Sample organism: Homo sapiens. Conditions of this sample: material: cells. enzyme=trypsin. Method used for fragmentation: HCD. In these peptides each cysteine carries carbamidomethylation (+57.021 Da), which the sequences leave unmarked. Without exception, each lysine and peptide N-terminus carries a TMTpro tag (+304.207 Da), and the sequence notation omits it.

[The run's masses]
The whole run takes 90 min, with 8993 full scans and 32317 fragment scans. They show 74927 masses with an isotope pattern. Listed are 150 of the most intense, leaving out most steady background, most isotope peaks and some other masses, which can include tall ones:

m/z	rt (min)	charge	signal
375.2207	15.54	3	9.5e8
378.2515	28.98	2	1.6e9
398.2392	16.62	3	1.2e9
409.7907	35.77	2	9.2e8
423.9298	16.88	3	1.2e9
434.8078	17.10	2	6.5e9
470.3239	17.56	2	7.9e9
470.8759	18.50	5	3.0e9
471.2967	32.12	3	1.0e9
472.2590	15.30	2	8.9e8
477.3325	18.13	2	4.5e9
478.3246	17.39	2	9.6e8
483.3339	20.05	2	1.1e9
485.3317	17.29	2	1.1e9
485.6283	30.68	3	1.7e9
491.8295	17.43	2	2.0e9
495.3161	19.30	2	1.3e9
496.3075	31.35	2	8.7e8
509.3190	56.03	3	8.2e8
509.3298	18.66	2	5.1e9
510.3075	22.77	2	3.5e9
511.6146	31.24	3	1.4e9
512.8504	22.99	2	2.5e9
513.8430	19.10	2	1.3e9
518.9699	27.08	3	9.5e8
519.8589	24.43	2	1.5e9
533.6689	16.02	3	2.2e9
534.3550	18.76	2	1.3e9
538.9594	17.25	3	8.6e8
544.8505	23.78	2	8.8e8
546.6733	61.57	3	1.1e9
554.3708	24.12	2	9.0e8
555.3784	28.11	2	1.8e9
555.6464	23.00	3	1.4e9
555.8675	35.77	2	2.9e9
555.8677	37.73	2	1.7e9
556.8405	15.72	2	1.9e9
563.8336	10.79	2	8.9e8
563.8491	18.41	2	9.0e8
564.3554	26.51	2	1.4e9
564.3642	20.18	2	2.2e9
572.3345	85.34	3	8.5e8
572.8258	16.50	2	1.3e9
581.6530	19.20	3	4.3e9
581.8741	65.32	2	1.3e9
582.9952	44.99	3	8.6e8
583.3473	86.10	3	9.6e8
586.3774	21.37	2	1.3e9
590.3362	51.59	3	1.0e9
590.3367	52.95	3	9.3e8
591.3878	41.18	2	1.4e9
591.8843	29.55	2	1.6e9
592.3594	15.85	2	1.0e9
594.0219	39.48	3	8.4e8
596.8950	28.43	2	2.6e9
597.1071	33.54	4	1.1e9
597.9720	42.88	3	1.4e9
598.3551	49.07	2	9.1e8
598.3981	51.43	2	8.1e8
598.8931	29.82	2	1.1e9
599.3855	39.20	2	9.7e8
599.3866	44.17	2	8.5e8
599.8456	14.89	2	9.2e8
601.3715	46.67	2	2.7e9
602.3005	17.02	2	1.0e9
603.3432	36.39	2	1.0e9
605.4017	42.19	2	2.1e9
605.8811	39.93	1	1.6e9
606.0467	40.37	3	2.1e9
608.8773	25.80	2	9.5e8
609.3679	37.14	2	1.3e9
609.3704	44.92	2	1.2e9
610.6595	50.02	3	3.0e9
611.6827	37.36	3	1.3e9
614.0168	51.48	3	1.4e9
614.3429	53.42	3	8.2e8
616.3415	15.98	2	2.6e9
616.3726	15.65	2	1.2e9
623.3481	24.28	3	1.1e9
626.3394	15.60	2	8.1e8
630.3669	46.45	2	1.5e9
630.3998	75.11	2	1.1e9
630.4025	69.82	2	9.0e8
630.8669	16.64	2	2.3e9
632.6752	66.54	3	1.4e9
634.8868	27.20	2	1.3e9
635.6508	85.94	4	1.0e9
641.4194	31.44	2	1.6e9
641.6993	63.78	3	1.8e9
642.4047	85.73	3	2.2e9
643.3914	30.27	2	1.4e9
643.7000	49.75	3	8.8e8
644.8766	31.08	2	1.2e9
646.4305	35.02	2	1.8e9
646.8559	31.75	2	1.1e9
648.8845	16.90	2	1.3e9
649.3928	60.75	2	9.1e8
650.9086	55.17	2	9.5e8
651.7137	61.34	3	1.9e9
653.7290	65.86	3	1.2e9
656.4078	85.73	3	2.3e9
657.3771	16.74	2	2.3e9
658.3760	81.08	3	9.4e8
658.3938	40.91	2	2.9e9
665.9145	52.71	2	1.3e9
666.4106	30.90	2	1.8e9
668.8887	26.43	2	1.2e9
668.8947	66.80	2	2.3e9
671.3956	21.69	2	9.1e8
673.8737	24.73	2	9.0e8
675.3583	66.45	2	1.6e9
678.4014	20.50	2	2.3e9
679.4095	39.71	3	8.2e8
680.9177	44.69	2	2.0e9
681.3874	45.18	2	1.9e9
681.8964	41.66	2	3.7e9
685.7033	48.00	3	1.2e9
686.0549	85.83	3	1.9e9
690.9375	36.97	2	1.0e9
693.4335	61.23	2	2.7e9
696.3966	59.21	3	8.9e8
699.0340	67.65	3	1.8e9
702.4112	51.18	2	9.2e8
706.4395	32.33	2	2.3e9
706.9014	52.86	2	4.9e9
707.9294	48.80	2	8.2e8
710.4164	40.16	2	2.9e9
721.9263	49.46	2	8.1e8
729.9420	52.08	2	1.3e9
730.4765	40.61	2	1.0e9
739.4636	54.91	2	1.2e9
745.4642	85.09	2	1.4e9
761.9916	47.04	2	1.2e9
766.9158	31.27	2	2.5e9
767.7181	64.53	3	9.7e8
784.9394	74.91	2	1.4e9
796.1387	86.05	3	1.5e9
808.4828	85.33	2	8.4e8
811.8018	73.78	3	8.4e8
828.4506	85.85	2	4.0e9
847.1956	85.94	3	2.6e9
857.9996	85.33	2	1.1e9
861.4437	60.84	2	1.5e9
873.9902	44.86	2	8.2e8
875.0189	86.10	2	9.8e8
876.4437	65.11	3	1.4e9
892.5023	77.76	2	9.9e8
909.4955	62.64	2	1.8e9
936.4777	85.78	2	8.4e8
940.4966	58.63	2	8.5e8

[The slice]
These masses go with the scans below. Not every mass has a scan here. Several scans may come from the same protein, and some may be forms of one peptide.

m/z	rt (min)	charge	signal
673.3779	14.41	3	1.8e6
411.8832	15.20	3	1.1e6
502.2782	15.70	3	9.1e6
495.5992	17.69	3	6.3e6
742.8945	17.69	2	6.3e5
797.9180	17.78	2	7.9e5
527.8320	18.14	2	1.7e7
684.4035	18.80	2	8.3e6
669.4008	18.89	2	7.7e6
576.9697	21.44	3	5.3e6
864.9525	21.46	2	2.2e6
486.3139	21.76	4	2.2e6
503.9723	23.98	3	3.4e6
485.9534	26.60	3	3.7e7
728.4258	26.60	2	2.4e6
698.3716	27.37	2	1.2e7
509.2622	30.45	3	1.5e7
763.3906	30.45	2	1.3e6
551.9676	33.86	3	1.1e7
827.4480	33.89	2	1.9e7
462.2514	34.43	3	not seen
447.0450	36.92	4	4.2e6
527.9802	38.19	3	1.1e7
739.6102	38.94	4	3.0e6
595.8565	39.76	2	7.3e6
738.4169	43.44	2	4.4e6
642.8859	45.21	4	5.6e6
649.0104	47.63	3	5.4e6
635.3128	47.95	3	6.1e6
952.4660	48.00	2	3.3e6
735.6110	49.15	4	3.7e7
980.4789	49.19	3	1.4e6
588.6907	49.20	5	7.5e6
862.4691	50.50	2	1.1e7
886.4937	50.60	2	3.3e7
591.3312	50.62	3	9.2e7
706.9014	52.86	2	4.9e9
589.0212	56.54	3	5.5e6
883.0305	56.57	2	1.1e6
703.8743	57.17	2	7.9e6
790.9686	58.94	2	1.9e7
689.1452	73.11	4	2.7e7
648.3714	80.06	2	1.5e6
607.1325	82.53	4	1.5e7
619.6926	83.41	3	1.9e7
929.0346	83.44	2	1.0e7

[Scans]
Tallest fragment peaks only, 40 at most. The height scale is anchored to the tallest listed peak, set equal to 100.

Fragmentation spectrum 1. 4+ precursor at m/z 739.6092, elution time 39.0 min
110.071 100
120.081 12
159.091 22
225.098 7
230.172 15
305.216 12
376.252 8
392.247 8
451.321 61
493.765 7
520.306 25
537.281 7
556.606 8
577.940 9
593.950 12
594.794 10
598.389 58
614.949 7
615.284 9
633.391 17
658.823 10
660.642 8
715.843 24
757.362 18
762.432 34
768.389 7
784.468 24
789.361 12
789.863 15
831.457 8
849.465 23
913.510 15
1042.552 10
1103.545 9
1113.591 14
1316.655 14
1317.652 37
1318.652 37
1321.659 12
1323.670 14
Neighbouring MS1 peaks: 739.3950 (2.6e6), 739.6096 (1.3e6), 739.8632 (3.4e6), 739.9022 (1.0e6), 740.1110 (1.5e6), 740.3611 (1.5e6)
Peak identities:
y1	451.32
y2	598.39
y3	784.47
y4	913.51
y5	1042.55
y6	1113.59
b1	392.25
b2	520.31
b3	633.39
b4	762.43
b5	849.47
b6 2+	493.77
b7 2+	537.28
b8 2+	594.79
b9 2+	658.82
b10 2+	715.84
b11 2+	789.36
b13 3+	614.95
b5-H2O	831.46
int(SH)	225.10
imm H	110.07
imm F	120.08
imm W	159.09
cleaved tag	305.22
b13 3+ iso1	615.28
b11 2+ iso1	789.86
Peptide call: SQLESHSDQNM[+15.9949]HQAEEWFK [0.99]

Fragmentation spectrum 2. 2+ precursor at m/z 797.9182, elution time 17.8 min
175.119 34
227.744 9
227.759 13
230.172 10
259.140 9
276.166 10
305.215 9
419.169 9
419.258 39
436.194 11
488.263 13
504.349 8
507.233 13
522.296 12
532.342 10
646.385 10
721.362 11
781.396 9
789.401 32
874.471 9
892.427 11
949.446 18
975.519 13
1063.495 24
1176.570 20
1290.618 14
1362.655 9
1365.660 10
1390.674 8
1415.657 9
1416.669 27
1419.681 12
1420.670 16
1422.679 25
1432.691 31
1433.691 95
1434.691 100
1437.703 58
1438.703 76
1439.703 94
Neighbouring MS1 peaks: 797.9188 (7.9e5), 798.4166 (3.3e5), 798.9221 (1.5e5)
Peak identities:
y1	175.12
y2	276.17
y3	436.19
y4	507.23
y6	721.36
y8	892.43
y9	949.45
y10	1063.50
y11	1176.57
b1	419.26
b2	532.34
b3	646.39
b6	874.47
b7	975.52
y2-NH3	259.14
y3-NH3	419.17
a2	504.35
prec-NH3 2+	789.40
cleaved tag	305.22
Peptide call: NINGGNTLACTR [0.99]

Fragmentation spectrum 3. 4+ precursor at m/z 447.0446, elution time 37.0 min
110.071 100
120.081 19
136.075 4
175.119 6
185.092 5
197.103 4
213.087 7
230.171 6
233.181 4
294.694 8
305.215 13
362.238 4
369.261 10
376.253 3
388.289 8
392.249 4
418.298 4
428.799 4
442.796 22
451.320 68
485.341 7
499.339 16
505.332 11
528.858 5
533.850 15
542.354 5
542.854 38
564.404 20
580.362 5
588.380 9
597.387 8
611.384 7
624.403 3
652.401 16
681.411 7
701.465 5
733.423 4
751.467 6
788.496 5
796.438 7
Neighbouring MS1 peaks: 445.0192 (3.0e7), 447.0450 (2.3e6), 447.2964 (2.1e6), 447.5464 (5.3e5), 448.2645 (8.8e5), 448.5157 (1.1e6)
Peak identities:
y1	451.32
y2	564.40
y3	701.47
y4	788.50
b1 2+	369.26
b2 2+	442.80
b3 2+	499.34
b4 2+	542.85
b5 2+	611.38
b4-H2O 2+	533.85
imm H	110.07
imm F	120.08
cleaved tag	305.22
Peptide call: KFISHIK [0.98]

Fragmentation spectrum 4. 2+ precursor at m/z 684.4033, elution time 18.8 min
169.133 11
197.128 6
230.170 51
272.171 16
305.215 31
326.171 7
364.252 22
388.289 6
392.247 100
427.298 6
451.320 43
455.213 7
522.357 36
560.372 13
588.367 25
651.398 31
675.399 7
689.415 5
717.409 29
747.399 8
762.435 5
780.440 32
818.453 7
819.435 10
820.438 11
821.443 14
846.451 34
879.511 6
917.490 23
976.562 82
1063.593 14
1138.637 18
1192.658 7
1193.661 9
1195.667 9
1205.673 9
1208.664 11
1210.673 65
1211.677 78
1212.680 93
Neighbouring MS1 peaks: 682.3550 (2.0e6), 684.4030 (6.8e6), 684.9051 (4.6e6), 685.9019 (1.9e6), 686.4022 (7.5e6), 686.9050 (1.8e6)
Peak identities:
y1	451.32
y2	522.36
y3	651.40
y4	780.44
y5	879.51
y6	976.56
b1	392.25
b3	588.37
b4	717.41
b5	846.45
b6	917.49
y4-H2O	762.44
a1	364.25
a3	560.37
a4	689.42
a5	818.45
prec-H2O 2+	675.40
int(PV-CO)	169.13
int(PV)	197.13
int(PVE)	326.17
int(PVEE)	455.21
cleaved tag	305.22
Peptide call: SPVEEAK [0.99]

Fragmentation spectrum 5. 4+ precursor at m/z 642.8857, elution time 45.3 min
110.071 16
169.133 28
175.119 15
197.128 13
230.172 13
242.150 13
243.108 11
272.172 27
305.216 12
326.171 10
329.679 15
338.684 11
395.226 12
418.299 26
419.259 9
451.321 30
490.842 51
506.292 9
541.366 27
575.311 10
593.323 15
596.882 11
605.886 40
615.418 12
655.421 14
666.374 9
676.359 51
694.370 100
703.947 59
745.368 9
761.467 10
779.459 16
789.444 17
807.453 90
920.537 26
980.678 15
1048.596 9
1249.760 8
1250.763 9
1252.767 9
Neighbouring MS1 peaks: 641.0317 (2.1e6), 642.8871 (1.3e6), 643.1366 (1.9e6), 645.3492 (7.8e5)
Peak identities:
y1	451.32
y3	980.68
y3 2+	490.84
y4 2+	541.37
y5 2+	605.89
y6 2+	655.42
y7 2+	703.95
b1	419.26
b2	506.29
b3	593.32
b4	694.37
b5	807.45
b6	920.54
b7	1048.60
y5-H2O 2+	596.88
b3-H2O	575.31
b4-H2O	676.36
b5-H2O	789.44
a4	666.37
a5	779.46
int(PV-CO)	169.13
int(PV)	197.13
int(IQ)	242.15
int(QN)	243.11
int(PVE)	326.17
cleaved tag	305.22
Peptide call: NSSTIIQNPVETPKK [0.99]

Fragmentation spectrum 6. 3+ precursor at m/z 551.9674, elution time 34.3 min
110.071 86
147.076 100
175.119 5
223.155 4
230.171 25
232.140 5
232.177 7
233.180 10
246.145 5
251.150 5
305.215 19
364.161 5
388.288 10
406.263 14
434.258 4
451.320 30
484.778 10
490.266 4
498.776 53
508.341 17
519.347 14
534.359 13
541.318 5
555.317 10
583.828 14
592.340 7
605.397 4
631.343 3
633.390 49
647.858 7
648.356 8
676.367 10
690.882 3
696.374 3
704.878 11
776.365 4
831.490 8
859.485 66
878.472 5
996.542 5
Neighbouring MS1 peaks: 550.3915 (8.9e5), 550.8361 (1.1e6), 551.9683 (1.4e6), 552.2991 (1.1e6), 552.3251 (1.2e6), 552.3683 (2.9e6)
Peak identities:
y1	147.08
y2	246.15
b1	406.26
b2	519.35
b3	633.39
b5	859.49
b6	996.54
b6 2+	498.78
b7 2+	555.32
b8 2+	583.83
b9 2+	647.86
b10 2+	676.37
b11 2+	704.88
b6-NH3 2+	490.27
a3	605.40
a5	831.49
int(HL-CO)	223.16
int(HL)	251.15
int(PEH)	364.16
imm H	110.07
cleaved tag	305.22
b9 2+ iso1	648.36
Peptide call: TLNPEHLGQGGVQ [0.99]

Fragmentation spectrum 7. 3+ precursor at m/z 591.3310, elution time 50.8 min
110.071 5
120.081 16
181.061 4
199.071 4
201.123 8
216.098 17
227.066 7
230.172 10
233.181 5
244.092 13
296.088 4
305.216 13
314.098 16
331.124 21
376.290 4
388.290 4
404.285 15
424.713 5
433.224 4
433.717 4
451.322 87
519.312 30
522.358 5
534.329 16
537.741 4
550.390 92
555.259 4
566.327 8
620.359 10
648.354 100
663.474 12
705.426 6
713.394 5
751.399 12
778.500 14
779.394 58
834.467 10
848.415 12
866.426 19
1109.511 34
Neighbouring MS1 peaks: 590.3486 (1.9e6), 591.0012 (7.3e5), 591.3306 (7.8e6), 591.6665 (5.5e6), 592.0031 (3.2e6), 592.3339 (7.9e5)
Peak identities:
y1	451.32
y2	550.39
y3	663.47
y4	778.50
b1	404.29
b2	519.31
b3	648.35
b4	779.39
b5	866.43
b7	1109.51
b5-H2O	848.42
a1	376.29
a3	620.36
a4	751.40
int(SQ)	216.10
int(QD)	244.09
int(SQD)	331.12
cleaved tag	305.22
Peptide call: VDEMSQDIVK [0.99]

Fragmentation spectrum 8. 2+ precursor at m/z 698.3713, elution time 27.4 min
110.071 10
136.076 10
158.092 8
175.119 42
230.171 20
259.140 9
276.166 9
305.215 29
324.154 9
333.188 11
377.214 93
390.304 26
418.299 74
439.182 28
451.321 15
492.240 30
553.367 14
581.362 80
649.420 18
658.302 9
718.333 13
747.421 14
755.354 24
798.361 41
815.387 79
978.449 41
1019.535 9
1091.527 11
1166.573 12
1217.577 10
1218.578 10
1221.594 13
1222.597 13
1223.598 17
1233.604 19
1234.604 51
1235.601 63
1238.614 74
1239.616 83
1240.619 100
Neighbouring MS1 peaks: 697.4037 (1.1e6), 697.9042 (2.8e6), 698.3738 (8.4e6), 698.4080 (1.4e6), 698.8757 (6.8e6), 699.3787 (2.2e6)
Peak identities:
y1	175.12
y2	276.17
y3	377.21
y4	492.24
y6	718.33
y7	815.39
y8	978.45
b1	418.30
b2	581.36
b6	1019.54
y1-NH3	158.09
y2-NH3	259.14
y7-NH3	798.36
a1	390.30
a2	553.37
int(PPE)	324.15
int(PPED)	439.18
imm Y	136.08
cleaved tag	305.22
Peptide call: LYPPEDTTR [0.90]

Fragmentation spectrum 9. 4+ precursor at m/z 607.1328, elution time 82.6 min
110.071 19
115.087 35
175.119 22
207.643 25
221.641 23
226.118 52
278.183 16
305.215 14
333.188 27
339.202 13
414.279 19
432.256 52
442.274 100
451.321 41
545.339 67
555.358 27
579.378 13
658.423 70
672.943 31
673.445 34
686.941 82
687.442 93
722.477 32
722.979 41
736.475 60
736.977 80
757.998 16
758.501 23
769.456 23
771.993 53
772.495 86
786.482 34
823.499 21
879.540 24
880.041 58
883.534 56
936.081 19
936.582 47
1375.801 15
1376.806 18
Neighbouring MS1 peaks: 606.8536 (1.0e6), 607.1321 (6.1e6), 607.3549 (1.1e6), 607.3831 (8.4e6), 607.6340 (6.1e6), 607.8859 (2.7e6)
Peak identities:
y1	175.12
y3	333.19
y4	432.26
y5	545.34
y6	658.42
y7	786.48
y8	883.53
y14	1375.80
y17 2+	879.54
y18 2+	936.08
b1	442.27
b1 2+	221.64
b2	555.36
b2 2+	278.18
b10 2+	686.94
b11 2+	736.48
b12 2+	771.99
y7-NH3	769.46
a1	414.28
int(PQ)	226.12
int(PQL)	339.20
imm H	110.07
cleaved tag	305.22
b10 2+ iso1	687.44
b11 2+ iso1	736.98
b12 2+ iso1	772.50
y14 iso1	1376.81
Peptide call: HLLLLRPPGAVAPQLLVASR [0.99]

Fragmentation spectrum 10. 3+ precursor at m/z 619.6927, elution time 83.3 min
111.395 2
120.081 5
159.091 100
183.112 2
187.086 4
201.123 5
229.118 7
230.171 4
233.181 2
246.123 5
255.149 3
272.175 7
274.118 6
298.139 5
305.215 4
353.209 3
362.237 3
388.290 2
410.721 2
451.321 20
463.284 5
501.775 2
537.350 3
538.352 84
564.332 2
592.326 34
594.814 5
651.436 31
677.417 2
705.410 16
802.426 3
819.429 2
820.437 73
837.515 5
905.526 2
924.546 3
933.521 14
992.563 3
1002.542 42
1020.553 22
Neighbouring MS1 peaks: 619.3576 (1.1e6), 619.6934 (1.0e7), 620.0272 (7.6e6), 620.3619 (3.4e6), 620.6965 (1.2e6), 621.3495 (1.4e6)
Peak identities:
y1	451.32
y2	538.35
y3	651.44
y4	837.52
y5	924.55
b1	362.24
b2	463.28
b3	592.33
b4	705.41
b5	820.44
b6	933.52
b7	1020.55
b5-H2O	802.43
b7-H2O	1002.54
a3	564.33
a4	677.42
a6	905.53
a7	992.56
int(LS-H2O)	183.11
int(LS)	201.12
int(LD)	229.12
int(SW-CO)	246.12
int(SW)	274.12
imm W	159.09
cleaved tag	305.22
Peptide call: GTELDLSWISK [0.99]

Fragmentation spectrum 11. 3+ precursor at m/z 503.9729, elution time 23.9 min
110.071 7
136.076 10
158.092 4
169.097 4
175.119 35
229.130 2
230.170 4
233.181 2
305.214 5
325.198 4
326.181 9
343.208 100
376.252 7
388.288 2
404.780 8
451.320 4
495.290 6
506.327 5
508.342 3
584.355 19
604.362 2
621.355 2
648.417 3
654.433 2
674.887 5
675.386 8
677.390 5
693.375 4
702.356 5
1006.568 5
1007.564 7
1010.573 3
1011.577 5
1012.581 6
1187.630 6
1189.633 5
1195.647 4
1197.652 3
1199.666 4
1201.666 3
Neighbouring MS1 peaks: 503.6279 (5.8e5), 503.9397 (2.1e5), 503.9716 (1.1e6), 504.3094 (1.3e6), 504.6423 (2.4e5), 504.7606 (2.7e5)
Peak identities:
y1	175.12
y3	343.21
y6	702.36
b1	376.25
b2 2+	404.78
b5 2+	584.36
y1-NH3	158.09
y2-NH3	229.13
y3-H2O	325.20
y3-NH3	326.18
int(PA)	169.10
cleaved tag	305.21
Peptide call: AKPFDPAR [0.90]

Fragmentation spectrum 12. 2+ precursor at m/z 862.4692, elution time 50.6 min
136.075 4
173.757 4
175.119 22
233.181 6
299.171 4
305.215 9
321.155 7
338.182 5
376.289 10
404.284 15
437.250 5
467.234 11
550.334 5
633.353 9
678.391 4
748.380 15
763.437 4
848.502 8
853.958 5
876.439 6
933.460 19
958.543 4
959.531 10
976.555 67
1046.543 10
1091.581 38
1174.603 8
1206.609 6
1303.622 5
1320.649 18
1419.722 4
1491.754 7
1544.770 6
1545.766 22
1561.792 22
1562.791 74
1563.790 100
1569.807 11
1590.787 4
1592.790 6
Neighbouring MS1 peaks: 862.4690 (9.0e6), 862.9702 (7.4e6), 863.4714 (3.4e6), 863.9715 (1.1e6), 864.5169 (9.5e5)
Peak identities:
y1	175.12
y2	338.18
y3	437.25
y4	550.33
y5	678.39
y7	848.50
y8	976.56
y9	1091.58
y10	1206.61
y11	1320.65
b1	404.28
b3	633.35
b4	748.38
b5	876.44
b6	933.46
b7	1046.54
b8	1174.60
y2-NH3	321.16
y8-NH3	959.53
y11-NH3	1303.62
a1	376.29
prec-NH3 2+	853.96
int(QGL)	299.17
imm Y	136.08
cleaved tag	305.22
Peptide call: VNDDQGLQLVYR [0.99]

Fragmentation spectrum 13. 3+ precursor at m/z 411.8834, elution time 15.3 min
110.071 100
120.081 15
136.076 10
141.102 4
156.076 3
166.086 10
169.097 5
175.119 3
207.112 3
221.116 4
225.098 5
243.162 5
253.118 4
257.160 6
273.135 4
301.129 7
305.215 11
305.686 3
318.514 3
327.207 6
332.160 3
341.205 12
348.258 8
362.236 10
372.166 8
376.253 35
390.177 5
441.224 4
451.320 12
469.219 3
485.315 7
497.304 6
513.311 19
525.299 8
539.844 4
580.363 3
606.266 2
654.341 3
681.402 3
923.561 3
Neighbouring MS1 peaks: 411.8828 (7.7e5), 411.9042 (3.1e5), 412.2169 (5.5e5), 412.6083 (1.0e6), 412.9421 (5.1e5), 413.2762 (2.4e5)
Peak identities:
y1	166.09
y2	253.12
y3	390.18
b1	376.25
b2	513.31
b2 2+	257.16
b3 2+	305.69
b4	681.40
b4 2+	341.21
y3-H2O	372.17
y5-H2O	606.27
a1	348.26
a2	485.32
int(PA-CO)	141.10
int(PA)	169.10
int(HS)	225.10
int(YH-CO)	273.14
int(YH)	301.13
int(PAY)	332.16
int(HPAY)	469.22
imm H	110.07
imm F	120.08
imm Y	136.08
cleaved tag	305.22
Peptide call: AHPAYHSF [0.99]

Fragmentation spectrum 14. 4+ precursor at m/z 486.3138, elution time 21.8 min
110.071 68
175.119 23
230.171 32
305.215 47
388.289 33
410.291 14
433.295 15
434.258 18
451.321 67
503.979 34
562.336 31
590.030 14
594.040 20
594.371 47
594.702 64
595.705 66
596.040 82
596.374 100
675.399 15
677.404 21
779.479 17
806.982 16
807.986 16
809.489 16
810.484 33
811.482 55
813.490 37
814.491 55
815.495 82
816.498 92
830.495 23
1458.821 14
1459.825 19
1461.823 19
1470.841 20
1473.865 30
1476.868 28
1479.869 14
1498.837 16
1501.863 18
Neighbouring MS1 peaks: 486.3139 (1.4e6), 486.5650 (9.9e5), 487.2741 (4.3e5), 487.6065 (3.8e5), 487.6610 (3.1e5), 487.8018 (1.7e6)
Peak identities:
y1	451.32
y4 2+	410.29
b2 2+	433.30
b4 2+	562.34
cleaved tag	305.22
Peptide call: KQEEVLRK [0.90]

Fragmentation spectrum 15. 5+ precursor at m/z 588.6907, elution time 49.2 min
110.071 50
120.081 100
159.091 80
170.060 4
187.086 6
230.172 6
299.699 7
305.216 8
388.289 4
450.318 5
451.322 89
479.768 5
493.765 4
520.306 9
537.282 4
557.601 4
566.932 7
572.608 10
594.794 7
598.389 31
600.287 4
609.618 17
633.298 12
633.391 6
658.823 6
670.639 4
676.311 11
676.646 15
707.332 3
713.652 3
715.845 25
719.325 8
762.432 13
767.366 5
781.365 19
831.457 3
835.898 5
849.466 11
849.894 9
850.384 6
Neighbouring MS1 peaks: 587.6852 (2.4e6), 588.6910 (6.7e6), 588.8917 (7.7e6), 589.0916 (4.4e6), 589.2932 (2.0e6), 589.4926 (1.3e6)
Compared with scan 1, the neutral mass is about 15.99 Da lighter. Shared peaks include that scan's b5, b6 2+, b7 2+, b8 2+, b9 2+, b10 2+, y1 and y2. Shifted by that mass, divided by the ion's charge: that scan's b11 2+ to 781.37, b13 3+ to 609.62.
Peak identities:
y1	451.32
y2	598.39
y2 2+	299.70
b2	520.31
b3	633.39
b4	762.43
b5	849.47
b6 2+	493.77
b7 2+	537.28
b8 2+	594.79
b9 2+	658.82
b10 2+	715.85
b11 2+	781.37
b12 2+	849.89
b12 3+	566.93
b13 3+	609.62
b14 3+	633.30
b15 3+	676.31
b16 3+	719.33
b5-H2O	831.46
b10-NH3 2+	707.33
imm H	110.07
imm F	120.08
imm W	159.09
cleaved tag	305.22
b15 3+ iso1	676.65
Peptide call: SQLESHSDQNMHQAEEWFK [0.99]

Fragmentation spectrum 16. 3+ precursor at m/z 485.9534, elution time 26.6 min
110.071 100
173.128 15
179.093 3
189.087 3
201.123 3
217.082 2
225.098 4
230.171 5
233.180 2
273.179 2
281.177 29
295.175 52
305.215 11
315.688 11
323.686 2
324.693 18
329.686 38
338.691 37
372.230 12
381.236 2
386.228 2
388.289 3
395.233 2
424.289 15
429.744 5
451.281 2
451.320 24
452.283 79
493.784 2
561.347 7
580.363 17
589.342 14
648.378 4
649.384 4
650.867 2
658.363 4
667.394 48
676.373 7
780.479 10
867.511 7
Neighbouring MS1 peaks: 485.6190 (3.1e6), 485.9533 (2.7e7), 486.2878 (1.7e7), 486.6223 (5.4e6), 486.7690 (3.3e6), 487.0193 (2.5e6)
Peak identities:
y1	451.32
y2	580.36
y3	667.39
y4	780.48
y5	867.51
b1	452.28
b2	589.34
b2 2+	295.18
b3	676.37
b3 2+	338.69
b4 2+	395.23
y3-H2O	649.38
y6-H2O 2+	493.78
b3-H2O	658.36
b3-H2O 2+	329.69
b4-H2O 2+	386.23
b5-H2O 2+	429.74
a1	424.29
a2	561.35
a3	648.38
int(SL-CO)	173.13
int(SE-CO)	189.09
int(SL)	201.12
int(SE)	217.08
int(HS)	225.10
imm H	110.07
cleaved tag	305.22
Peptide call: FHSLSEK [0.99]

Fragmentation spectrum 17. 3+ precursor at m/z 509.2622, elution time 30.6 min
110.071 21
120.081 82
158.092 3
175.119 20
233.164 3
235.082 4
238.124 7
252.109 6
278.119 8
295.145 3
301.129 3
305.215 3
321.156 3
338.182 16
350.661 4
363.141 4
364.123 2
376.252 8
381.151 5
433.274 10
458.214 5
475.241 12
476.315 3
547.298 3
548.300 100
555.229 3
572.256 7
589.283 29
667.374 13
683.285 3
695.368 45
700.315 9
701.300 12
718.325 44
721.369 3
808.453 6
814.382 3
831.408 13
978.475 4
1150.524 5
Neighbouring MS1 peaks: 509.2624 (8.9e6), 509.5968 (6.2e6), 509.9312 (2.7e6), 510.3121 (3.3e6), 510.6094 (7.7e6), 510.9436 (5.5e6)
Peak identities:
y1	175.12
y2	338.18
y3	475.24
y3 2+	238.12
y4	589.28
y4 2+	295.15
y5	718.33
y6	831.41
y7	978.48
y9	1150.52
b1	376.25
b2	433.27
b3	548.30
b4	695.37
b5	808.45
y1-NH3	158.09
y2-NH3	321.16
y3-NH3	458.21
y4-NH3	572.26
y5-H2O	700.32
y5-NH3	701.30
y5-H2O 2+	350.66
y6-NH3	814.38
a4	667.37
int(NH)	252.11
int(HY)	301.13
int(ENH-H2O)	363.14
int(ENH)	381.15
imm H	110.07
imm F	120.08
cleaved tag	305.22
Peptide call: AGDFLENHYR [0.99]

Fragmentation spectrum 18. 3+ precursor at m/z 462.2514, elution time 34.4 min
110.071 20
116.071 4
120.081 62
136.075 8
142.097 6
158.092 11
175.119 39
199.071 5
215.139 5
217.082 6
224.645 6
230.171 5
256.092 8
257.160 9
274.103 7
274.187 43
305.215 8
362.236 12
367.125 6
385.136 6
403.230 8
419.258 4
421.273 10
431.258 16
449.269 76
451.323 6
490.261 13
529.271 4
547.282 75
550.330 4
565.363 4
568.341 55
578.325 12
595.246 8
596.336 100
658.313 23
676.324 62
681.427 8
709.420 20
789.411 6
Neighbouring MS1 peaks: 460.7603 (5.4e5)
Peak identities:
y1	175.12
y2	274.19
y3	403.23
y4	490.26
y5	547.28
y6	676.32
y7	789.41
b1	362.24
b2	449.27
b3	596.34
b4	709.42
y1-NH3	158.09
y2-NH3	257.16
y5-H2O	529.27
y6-H2O	658.31
b2-H2O	431.26
b3-H2O	578.33
a2	421.27
a3	568.34
a4	681.43
int(SE-H2O)	199.07
int(SE)	217.08
int(EGS-H2O)	256.09
int(EGS)	274.10
imm F	120.08
cleaved tag	305.22
Peptide call: GSFLEGSEVR [0.99]

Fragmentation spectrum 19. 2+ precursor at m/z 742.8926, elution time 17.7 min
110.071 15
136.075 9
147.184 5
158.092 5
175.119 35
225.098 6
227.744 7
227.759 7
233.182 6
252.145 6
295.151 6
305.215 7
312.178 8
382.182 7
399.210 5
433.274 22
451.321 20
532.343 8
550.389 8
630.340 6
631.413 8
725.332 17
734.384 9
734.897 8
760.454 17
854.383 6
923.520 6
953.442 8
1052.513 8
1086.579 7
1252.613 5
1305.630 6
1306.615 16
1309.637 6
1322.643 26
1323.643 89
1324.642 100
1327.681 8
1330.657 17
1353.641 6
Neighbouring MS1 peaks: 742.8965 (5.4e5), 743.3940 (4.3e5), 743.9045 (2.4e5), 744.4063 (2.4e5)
Peak identities:
y1	175.12
y2	312.18
y3	399.21
y5	725.33
y6	854.38
y7	953.44
y8	1052.51
b1	433.27
b2	532.34
b3	631.41
b4	760.45
b5	923.52
b6	1086.58
y1-NH3	158.09
y2-NH3	295.15
y3-NH3	382.18
prec-NH3 2+	734.38
imm H	110.07
imm Y	136.08
cleaved tag	305.22
Peptide call: QVVEYYSHR [0.99]

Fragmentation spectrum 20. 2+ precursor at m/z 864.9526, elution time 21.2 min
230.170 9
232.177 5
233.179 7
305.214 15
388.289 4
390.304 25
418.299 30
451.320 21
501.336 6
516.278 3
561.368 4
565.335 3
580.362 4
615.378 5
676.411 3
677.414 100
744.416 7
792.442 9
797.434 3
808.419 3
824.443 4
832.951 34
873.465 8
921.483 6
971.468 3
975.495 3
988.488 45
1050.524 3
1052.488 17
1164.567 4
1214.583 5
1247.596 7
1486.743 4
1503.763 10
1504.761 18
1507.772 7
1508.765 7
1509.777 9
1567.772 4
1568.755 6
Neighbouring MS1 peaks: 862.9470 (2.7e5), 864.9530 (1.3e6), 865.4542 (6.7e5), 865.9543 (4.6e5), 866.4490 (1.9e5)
Peak identities:
y1	451.32
y2	580.36
y3	677.41
y4	792.44
y5	921.48
y6	1050.52
y7	1164.57
b1	418.30
b2	565.34
b4	808.42
b6	1052.49
b2-CH4SO	501.34
b3-CH4SO	615.38
b4-CH4SO	744.42
b5-CH4SO	873.47
b6-CH4SO	988.49
b8-CH4SO	1214.58
a1	390.30
prec-CH4SO 2+	832.95
cleaved tag	305.21
Peptide call: IM[+15.9949]NEEDPEK [0.99]

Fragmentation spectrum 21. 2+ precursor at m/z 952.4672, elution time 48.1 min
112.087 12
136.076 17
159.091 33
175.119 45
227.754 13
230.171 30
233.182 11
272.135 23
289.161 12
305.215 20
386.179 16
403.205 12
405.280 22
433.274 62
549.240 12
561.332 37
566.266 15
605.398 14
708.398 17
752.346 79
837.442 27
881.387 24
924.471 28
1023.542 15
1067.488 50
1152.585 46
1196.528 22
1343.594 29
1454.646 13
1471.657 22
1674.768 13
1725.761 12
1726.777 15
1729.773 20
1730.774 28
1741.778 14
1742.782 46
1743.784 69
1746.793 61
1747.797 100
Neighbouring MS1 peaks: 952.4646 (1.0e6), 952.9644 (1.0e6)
Peak identities:
y1	175.12
y2	289.16
y3	403.21
y4	566.27
y5	752.35
y6	881.39
y8	1067.49
y9	1196.53
y10	1343.59
y11	1471.66
b1	433.27
b2	561.33
b3	708.40
b4	837.44
b5	924.47
b6	1023.54
b7	1152.59
y2-NH3	272.14
y3-NH3	386.18
y4-NH3	549.24
a1	405.28
imm R-NH3	112.09
imm Y	136.08
imm W	159.09
cleaved tag	305.22
Peptide call: QQFESVEWYNNR [0.99]

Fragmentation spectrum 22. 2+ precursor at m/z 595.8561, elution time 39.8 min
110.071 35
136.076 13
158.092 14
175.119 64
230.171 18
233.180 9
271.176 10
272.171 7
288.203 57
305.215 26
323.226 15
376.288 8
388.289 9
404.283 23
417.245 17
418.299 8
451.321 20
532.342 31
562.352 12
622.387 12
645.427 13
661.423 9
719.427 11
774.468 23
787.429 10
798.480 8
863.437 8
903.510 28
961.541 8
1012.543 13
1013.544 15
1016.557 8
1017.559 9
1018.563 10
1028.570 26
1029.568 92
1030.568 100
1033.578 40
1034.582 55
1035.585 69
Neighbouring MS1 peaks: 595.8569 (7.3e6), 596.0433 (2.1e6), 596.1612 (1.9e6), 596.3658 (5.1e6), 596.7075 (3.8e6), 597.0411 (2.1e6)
Peak identities:
y1	175.12
y2	288.20
y3	417.25
y6	787.43
b1	404.28
b2	532.34
b3	645.43
b4	774.47
b5	903.51
y1-NH3	158.09
y2-NH3	271.18
a1	376.29
cleaved tag	305.22
Peptide call: VQLEELR [0.99]

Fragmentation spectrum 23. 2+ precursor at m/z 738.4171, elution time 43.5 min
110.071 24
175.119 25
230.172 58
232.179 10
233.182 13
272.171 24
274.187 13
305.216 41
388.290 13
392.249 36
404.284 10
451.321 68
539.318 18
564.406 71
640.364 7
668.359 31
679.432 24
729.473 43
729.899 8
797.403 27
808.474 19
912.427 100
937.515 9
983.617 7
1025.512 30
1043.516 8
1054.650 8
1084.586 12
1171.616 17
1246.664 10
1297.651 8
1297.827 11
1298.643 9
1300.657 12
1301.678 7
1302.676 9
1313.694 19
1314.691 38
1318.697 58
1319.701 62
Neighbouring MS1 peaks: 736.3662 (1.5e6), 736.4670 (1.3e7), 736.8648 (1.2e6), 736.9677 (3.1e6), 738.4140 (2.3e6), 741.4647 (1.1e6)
Peak identities:
y1	451.32
y2	564.41
y3	679.43
y4	808.47
y5	937.52
y6	1084.59
b1	392.25
b2	539.32
b3	668.36
b4	797.40
b5	912.43
b6	1025.51
a3	640.36
prec-NH3 2+	729.90
cleaved tag	305.22
Peptide call: SFEEDLK [0.99]

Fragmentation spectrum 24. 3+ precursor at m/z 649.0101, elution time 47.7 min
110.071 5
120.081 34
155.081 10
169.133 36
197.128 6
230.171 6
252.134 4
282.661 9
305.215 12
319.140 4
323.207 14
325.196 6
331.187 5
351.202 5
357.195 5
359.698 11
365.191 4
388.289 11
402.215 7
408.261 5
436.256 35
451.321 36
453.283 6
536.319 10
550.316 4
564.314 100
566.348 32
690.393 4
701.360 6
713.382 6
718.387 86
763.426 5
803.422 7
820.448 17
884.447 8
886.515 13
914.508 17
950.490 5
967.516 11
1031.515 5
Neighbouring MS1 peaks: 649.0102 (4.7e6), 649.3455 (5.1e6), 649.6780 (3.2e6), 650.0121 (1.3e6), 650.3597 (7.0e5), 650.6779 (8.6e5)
Peak identities:
y1	451.32
y2	566.35
y3	713.38
y3 2+	357.20
y5	884.45
y6	1031.52
b1	436.26
b2	564.31
b4	718.39
b6	914.51
y3-CH4SO 2+	325.20
y4-CH4SO	763.43
y5-CH4SO	820.45
y6-CH4SO	967.52
b4-NH3	701.36
a1	408.26
a2	536.32
a4	690.39
a6	886.52
int(PG)	155.08
int(PV-CO)	169.13
int(PV)	197.13
int(PGP)	252.13
int(FGN)	319.14
int(PGPV)	351.20
imm F	120.08
cleaved tag	305.22
Peptide call: MQPGPVFGNM[+15.9949]DK [0.99]

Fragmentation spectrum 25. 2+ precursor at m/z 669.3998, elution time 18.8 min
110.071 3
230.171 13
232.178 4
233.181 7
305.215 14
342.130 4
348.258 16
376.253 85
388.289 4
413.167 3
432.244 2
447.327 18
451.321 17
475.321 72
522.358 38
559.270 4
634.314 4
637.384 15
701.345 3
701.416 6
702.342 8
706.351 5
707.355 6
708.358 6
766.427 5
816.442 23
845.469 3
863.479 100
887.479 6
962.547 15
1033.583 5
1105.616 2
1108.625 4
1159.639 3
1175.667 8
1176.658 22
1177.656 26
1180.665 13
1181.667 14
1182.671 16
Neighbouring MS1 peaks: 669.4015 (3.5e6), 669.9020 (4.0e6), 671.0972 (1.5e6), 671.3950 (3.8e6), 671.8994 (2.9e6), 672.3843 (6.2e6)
Peak identities:
y1	451.32
y2	522.36
y3	637.38
y4	766.43
y5	863.48
y5 2+	432.24
y6	962.55
b1	376.25
b2	475.32
b4	701.42
b5	816.44
b6	887.48
y5-H2O	845.47
a1	348.26
a2	447.33
int(PED)	342.13
int(PEDA)	413.17
cleaved tag	305.22
Peptide call: AVPEDAK [0.99]

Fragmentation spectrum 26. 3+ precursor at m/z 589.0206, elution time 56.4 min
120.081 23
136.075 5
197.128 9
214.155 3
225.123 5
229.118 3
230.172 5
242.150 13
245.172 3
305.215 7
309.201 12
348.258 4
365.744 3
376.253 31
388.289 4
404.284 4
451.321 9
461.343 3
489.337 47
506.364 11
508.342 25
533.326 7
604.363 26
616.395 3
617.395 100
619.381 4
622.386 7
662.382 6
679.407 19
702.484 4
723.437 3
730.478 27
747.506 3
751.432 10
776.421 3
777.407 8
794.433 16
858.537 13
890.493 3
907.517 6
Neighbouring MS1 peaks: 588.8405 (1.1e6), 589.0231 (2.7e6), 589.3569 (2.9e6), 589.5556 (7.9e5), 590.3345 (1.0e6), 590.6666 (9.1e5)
Peak identities:
y1	451.32
y2	508.34
y3	622.39
y4	679.41
y5	794.43
y6	907.52
b1	376.25
b2	489.34
b3	617.40
b4	730.48
b5	858.54
y4-NH3	662.38
y5-H2O	776.42
y5-NH3	777.41
y6-NH3	890.49
a1	348.26
a2	461.34
a4	702.48
int(LQ-CO)	214.16
int(LD)	229.12
int(LQ)	242.15
cleaved tag	305.22
Peptide call: ALQLQLDGNGK [0.99]

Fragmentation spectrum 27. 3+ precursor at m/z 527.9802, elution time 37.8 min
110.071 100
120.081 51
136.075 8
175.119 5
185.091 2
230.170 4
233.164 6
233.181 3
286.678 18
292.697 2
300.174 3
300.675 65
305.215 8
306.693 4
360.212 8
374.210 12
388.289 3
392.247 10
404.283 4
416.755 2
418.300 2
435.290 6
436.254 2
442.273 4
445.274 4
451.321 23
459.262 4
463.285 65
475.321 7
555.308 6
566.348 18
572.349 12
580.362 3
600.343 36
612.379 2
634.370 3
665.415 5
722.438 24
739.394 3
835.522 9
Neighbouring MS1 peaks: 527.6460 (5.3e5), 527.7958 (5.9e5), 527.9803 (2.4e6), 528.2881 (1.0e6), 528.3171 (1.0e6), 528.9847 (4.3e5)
Peak identities:
y1	451.32
y2	566.35
y3	665.42
y4	722.44
y5	835.52
b1	392.25
b2	463.29
b3	600.34
b3 2+	300.68
b4 2+	374.21
b6 2+	459.26
b2-H2O	445.27
a2	435.29
a3	572.35
imm H	110.07
imm F	120.08
cleaved tag	305.22
Peptide call: SAHFLGVDK [0.99]

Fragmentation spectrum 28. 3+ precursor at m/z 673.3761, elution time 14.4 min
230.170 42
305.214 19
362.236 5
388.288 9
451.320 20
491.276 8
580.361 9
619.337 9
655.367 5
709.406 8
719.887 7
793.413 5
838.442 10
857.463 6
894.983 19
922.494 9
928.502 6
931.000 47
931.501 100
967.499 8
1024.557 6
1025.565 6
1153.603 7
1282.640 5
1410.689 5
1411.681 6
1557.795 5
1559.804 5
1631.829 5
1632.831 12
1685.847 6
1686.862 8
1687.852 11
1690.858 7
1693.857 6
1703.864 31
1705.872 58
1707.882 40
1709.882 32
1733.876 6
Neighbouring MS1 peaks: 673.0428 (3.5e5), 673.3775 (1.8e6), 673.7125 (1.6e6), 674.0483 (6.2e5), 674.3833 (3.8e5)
Peak identities:
y1	451.32
y2	580.36
y3	709.41
y4	838.44
y5	967.50
b1	362.24
b2	491.28
b3	619.34
b6 2+	655.37
b7 2+	719.89
cleaved tag	305.21
Peptide call: GEQKEEEEK [0.90]

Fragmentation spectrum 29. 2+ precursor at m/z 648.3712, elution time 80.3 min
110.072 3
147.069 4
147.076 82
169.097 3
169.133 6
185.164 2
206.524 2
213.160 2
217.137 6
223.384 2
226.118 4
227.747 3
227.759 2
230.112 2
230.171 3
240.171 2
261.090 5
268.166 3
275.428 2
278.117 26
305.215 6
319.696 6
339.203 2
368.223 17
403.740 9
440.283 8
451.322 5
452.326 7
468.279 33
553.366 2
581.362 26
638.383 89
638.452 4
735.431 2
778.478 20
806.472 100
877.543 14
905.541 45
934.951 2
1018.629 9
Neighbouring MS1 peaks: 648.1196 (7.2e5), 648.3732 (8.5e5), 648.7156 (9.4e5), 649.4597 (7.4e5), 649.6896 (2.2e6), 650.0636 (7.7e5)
Peak identities:
y1	147.08
y2	278.12
b1	468.28
b2	581.36
b3	638.38
b4	735.43
b5	806.47
b6	905.54
b7	1018.63
y2-NH3	261.09
a1	440.28
a2	553.37
a5	778.48
a6	877.54
int(PA)	169.10
int(VL-CO)	185.16
int(VL)	213.16
int(GPA)	226.12
int(LGP)	268.17
int(LGPA)	339.20
cleaved tag	305.22
Peptide call: YLGPAVLMQ [0.99]

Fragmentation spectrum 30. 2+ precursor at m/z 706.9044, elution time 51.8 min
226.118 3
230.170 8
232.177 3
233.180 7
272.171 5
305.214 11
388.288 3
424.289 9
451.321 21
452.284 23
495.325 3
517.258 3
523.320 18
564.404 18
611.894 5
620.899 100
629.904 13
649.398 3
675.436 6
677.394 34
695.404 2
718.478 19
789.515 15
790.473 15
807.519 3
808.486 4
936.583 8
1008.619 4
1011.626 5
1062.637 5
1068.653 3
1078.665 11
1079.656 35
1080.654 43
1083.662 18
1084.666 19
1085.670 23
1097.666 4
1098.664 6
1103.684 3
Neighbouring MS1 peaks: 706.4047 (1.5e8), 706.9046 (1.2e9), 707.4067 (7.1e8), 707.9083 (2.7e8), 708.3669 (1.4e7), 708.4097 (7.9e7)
Peak identities: nothing assigned
Peptide call: unidentified

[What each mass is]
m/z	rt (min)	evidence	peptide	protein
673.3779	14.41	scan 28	GEQKEEEEK	NEFM
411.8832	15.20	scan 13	AHPAYHSF	COG2
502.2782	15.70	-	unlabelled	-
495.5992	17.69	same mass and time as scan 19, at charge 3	QVVEYYSHR	CPNE7
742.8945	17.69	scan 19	QVVEYYSHR	CPNE7
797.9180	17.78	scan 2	NINGGNTLACTR	SDHB
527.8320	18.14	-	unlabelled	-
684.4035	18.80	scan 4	SPVEEAK	NEFM
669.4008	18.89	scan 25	AVPEDAK	BCAR1
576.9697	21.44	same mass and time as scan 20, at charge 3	IM[+15.9949]NEEDPEK	CCDC47
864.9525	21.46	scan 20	IM[+15.9949]NEEDPEK	CCDC47
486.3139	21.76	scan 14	KQEEVLRK	DICER1
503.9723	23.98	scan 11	AKPFDPAR	BCAR1
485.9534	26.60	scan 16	FHSLSEK	TXN
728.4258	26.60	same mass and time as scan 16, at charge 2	FHSLSEK	TXN
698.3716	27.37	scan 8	LYPPEDTTR	DICER1
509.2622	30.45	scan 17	AGDFLENHYR	C3 of Bos taurus, a contaminant
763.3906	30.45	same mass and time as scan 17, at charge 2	AGDFLENHYR	C3 of Bos taurus, a contaminant
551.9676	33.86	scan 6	TLNPEHLGQGGVQ	C3 of Bos taurus, a contaminant
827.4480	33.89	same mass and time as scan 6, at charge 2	TLNPEHLGQGGVQ	C3 of Bos taurus, a contaminant
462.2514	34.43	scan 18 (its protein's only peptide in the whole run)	GSFLEGSEVR	EIF2D (rests on one peptide)
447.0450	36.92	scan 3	KFISHIK	C3 of Bos taurus, a contaminant
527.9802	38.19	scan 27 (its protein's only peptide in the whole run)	SAHFLGVDK	MRM1 (rests on one peptide)
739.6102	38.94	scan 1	SQLESHSDQNM[+15.9949]HQAEEWFK	NEFM
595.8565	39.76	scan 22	VQLEELR	COG2
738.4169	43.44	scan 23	SFEEDLK	DICER1
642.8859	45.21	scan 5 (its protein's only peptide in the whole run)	NSSTIIQNPVETPKK	COIL (rests on one peptide)
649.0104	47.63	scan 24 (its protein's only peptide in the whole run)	MQPGPVFGNM[+15.9949]DK	LMAN2L (rests on one peptide)
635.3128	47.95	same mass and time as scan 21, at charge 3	QQFESVEWYNNR	DICER1
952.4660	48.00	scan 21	QQFESVEWYNNR	DICER1
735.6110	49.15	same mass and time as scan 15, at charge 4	SQLESHSDQNMHQAEEWFK	NEFM
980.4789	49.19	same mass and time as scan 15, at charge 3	SQLESHSDQNMHQAEEWFK	NEFM
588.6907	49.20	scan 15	SQLESHSDQNMHQAEEWFK	NEFM
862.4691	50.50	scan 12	VNDDQGLQLVYR	CPNE7
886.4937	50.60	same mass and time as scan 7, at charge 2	VDEMSQDIVK	EIF3H
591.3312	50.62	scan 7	VDEMSQDIVK	EIF3H
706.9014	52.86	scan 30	unlabelled	-
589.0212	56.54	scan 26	ALQLQLDGNGK	HPS6
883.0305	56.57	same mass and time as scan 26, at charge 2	ALQLQLDGNGK	HPS6
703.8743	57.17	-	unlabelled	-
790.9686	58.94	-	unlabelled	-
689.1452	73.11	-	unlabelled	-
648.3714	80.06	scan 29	YLGPAVLMQ	SDHB
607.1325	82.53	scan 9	HLLLLRPPGAVAPQLLVASR	HPS6
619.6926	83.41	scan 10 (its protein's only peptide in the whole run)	GTELDLSWISK	DERA (rests on one peptide)
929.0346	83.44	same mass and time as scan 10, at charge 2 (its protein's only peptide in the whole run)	GTELDLSWISK	DERA (rests on one peptide)

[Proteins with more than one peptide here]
- Scans 1, 4, 15 and 28: 3 peptides of Neurofilament medium polypeptide (NEFM, P07197). These scans cover residues 275-293, 685-691 and 699-707 of its 916 residues.
- Scans 2 and 29: 2 peptides of Succinate dehydrogenase [ubiquinone] iron-sulfur subunit, mitochondrial (SDHB, P21912). These scans cover residues 104-115 and 206-214 of its 280 residues.
- Scans 3, 6 and 17: 3 peptides of Complement C3 (C3, Q2UVX4, Bos taurus), a common contaminant. These scans cover residues 945-957, 1171-1180 and 1581-1587 of its 1661 residues.
- Scans 8, 14, 21 and 23: 4 peptides of Endoribonuclease Dicer (DICER1, Q9UPY3). These scans cover residues 393-404, 500-507, 571-577 and 792-800 of its 1922 residues.
- Scans 9 and 26: 2 peptides of BLOC-2 complex member HPS6 (HPS6, Q86YV9). These scans cover residues 42-61 and 524-534 of its 775 residues.
- Scans 11 and 25: 2 peptides of Breast cancer anti-estrogen resistance protein 1 (BCAR1, P56945). These scans cover residues 336-343 and 585-591 of its 870 residues.
- Scans 12 and 19: 2 peptides of Copine-7 (CPNE7, Q9UBL6). These scans cover residues 259-270 and 605-613 of its 633 residues.
- Scans 13 and 22: 2 peptides of Conserved oligomeric Golgi complex subunit 2 (COG2, Q14746). These scans cover residues 40-46 and 369-376 of its 738 residues.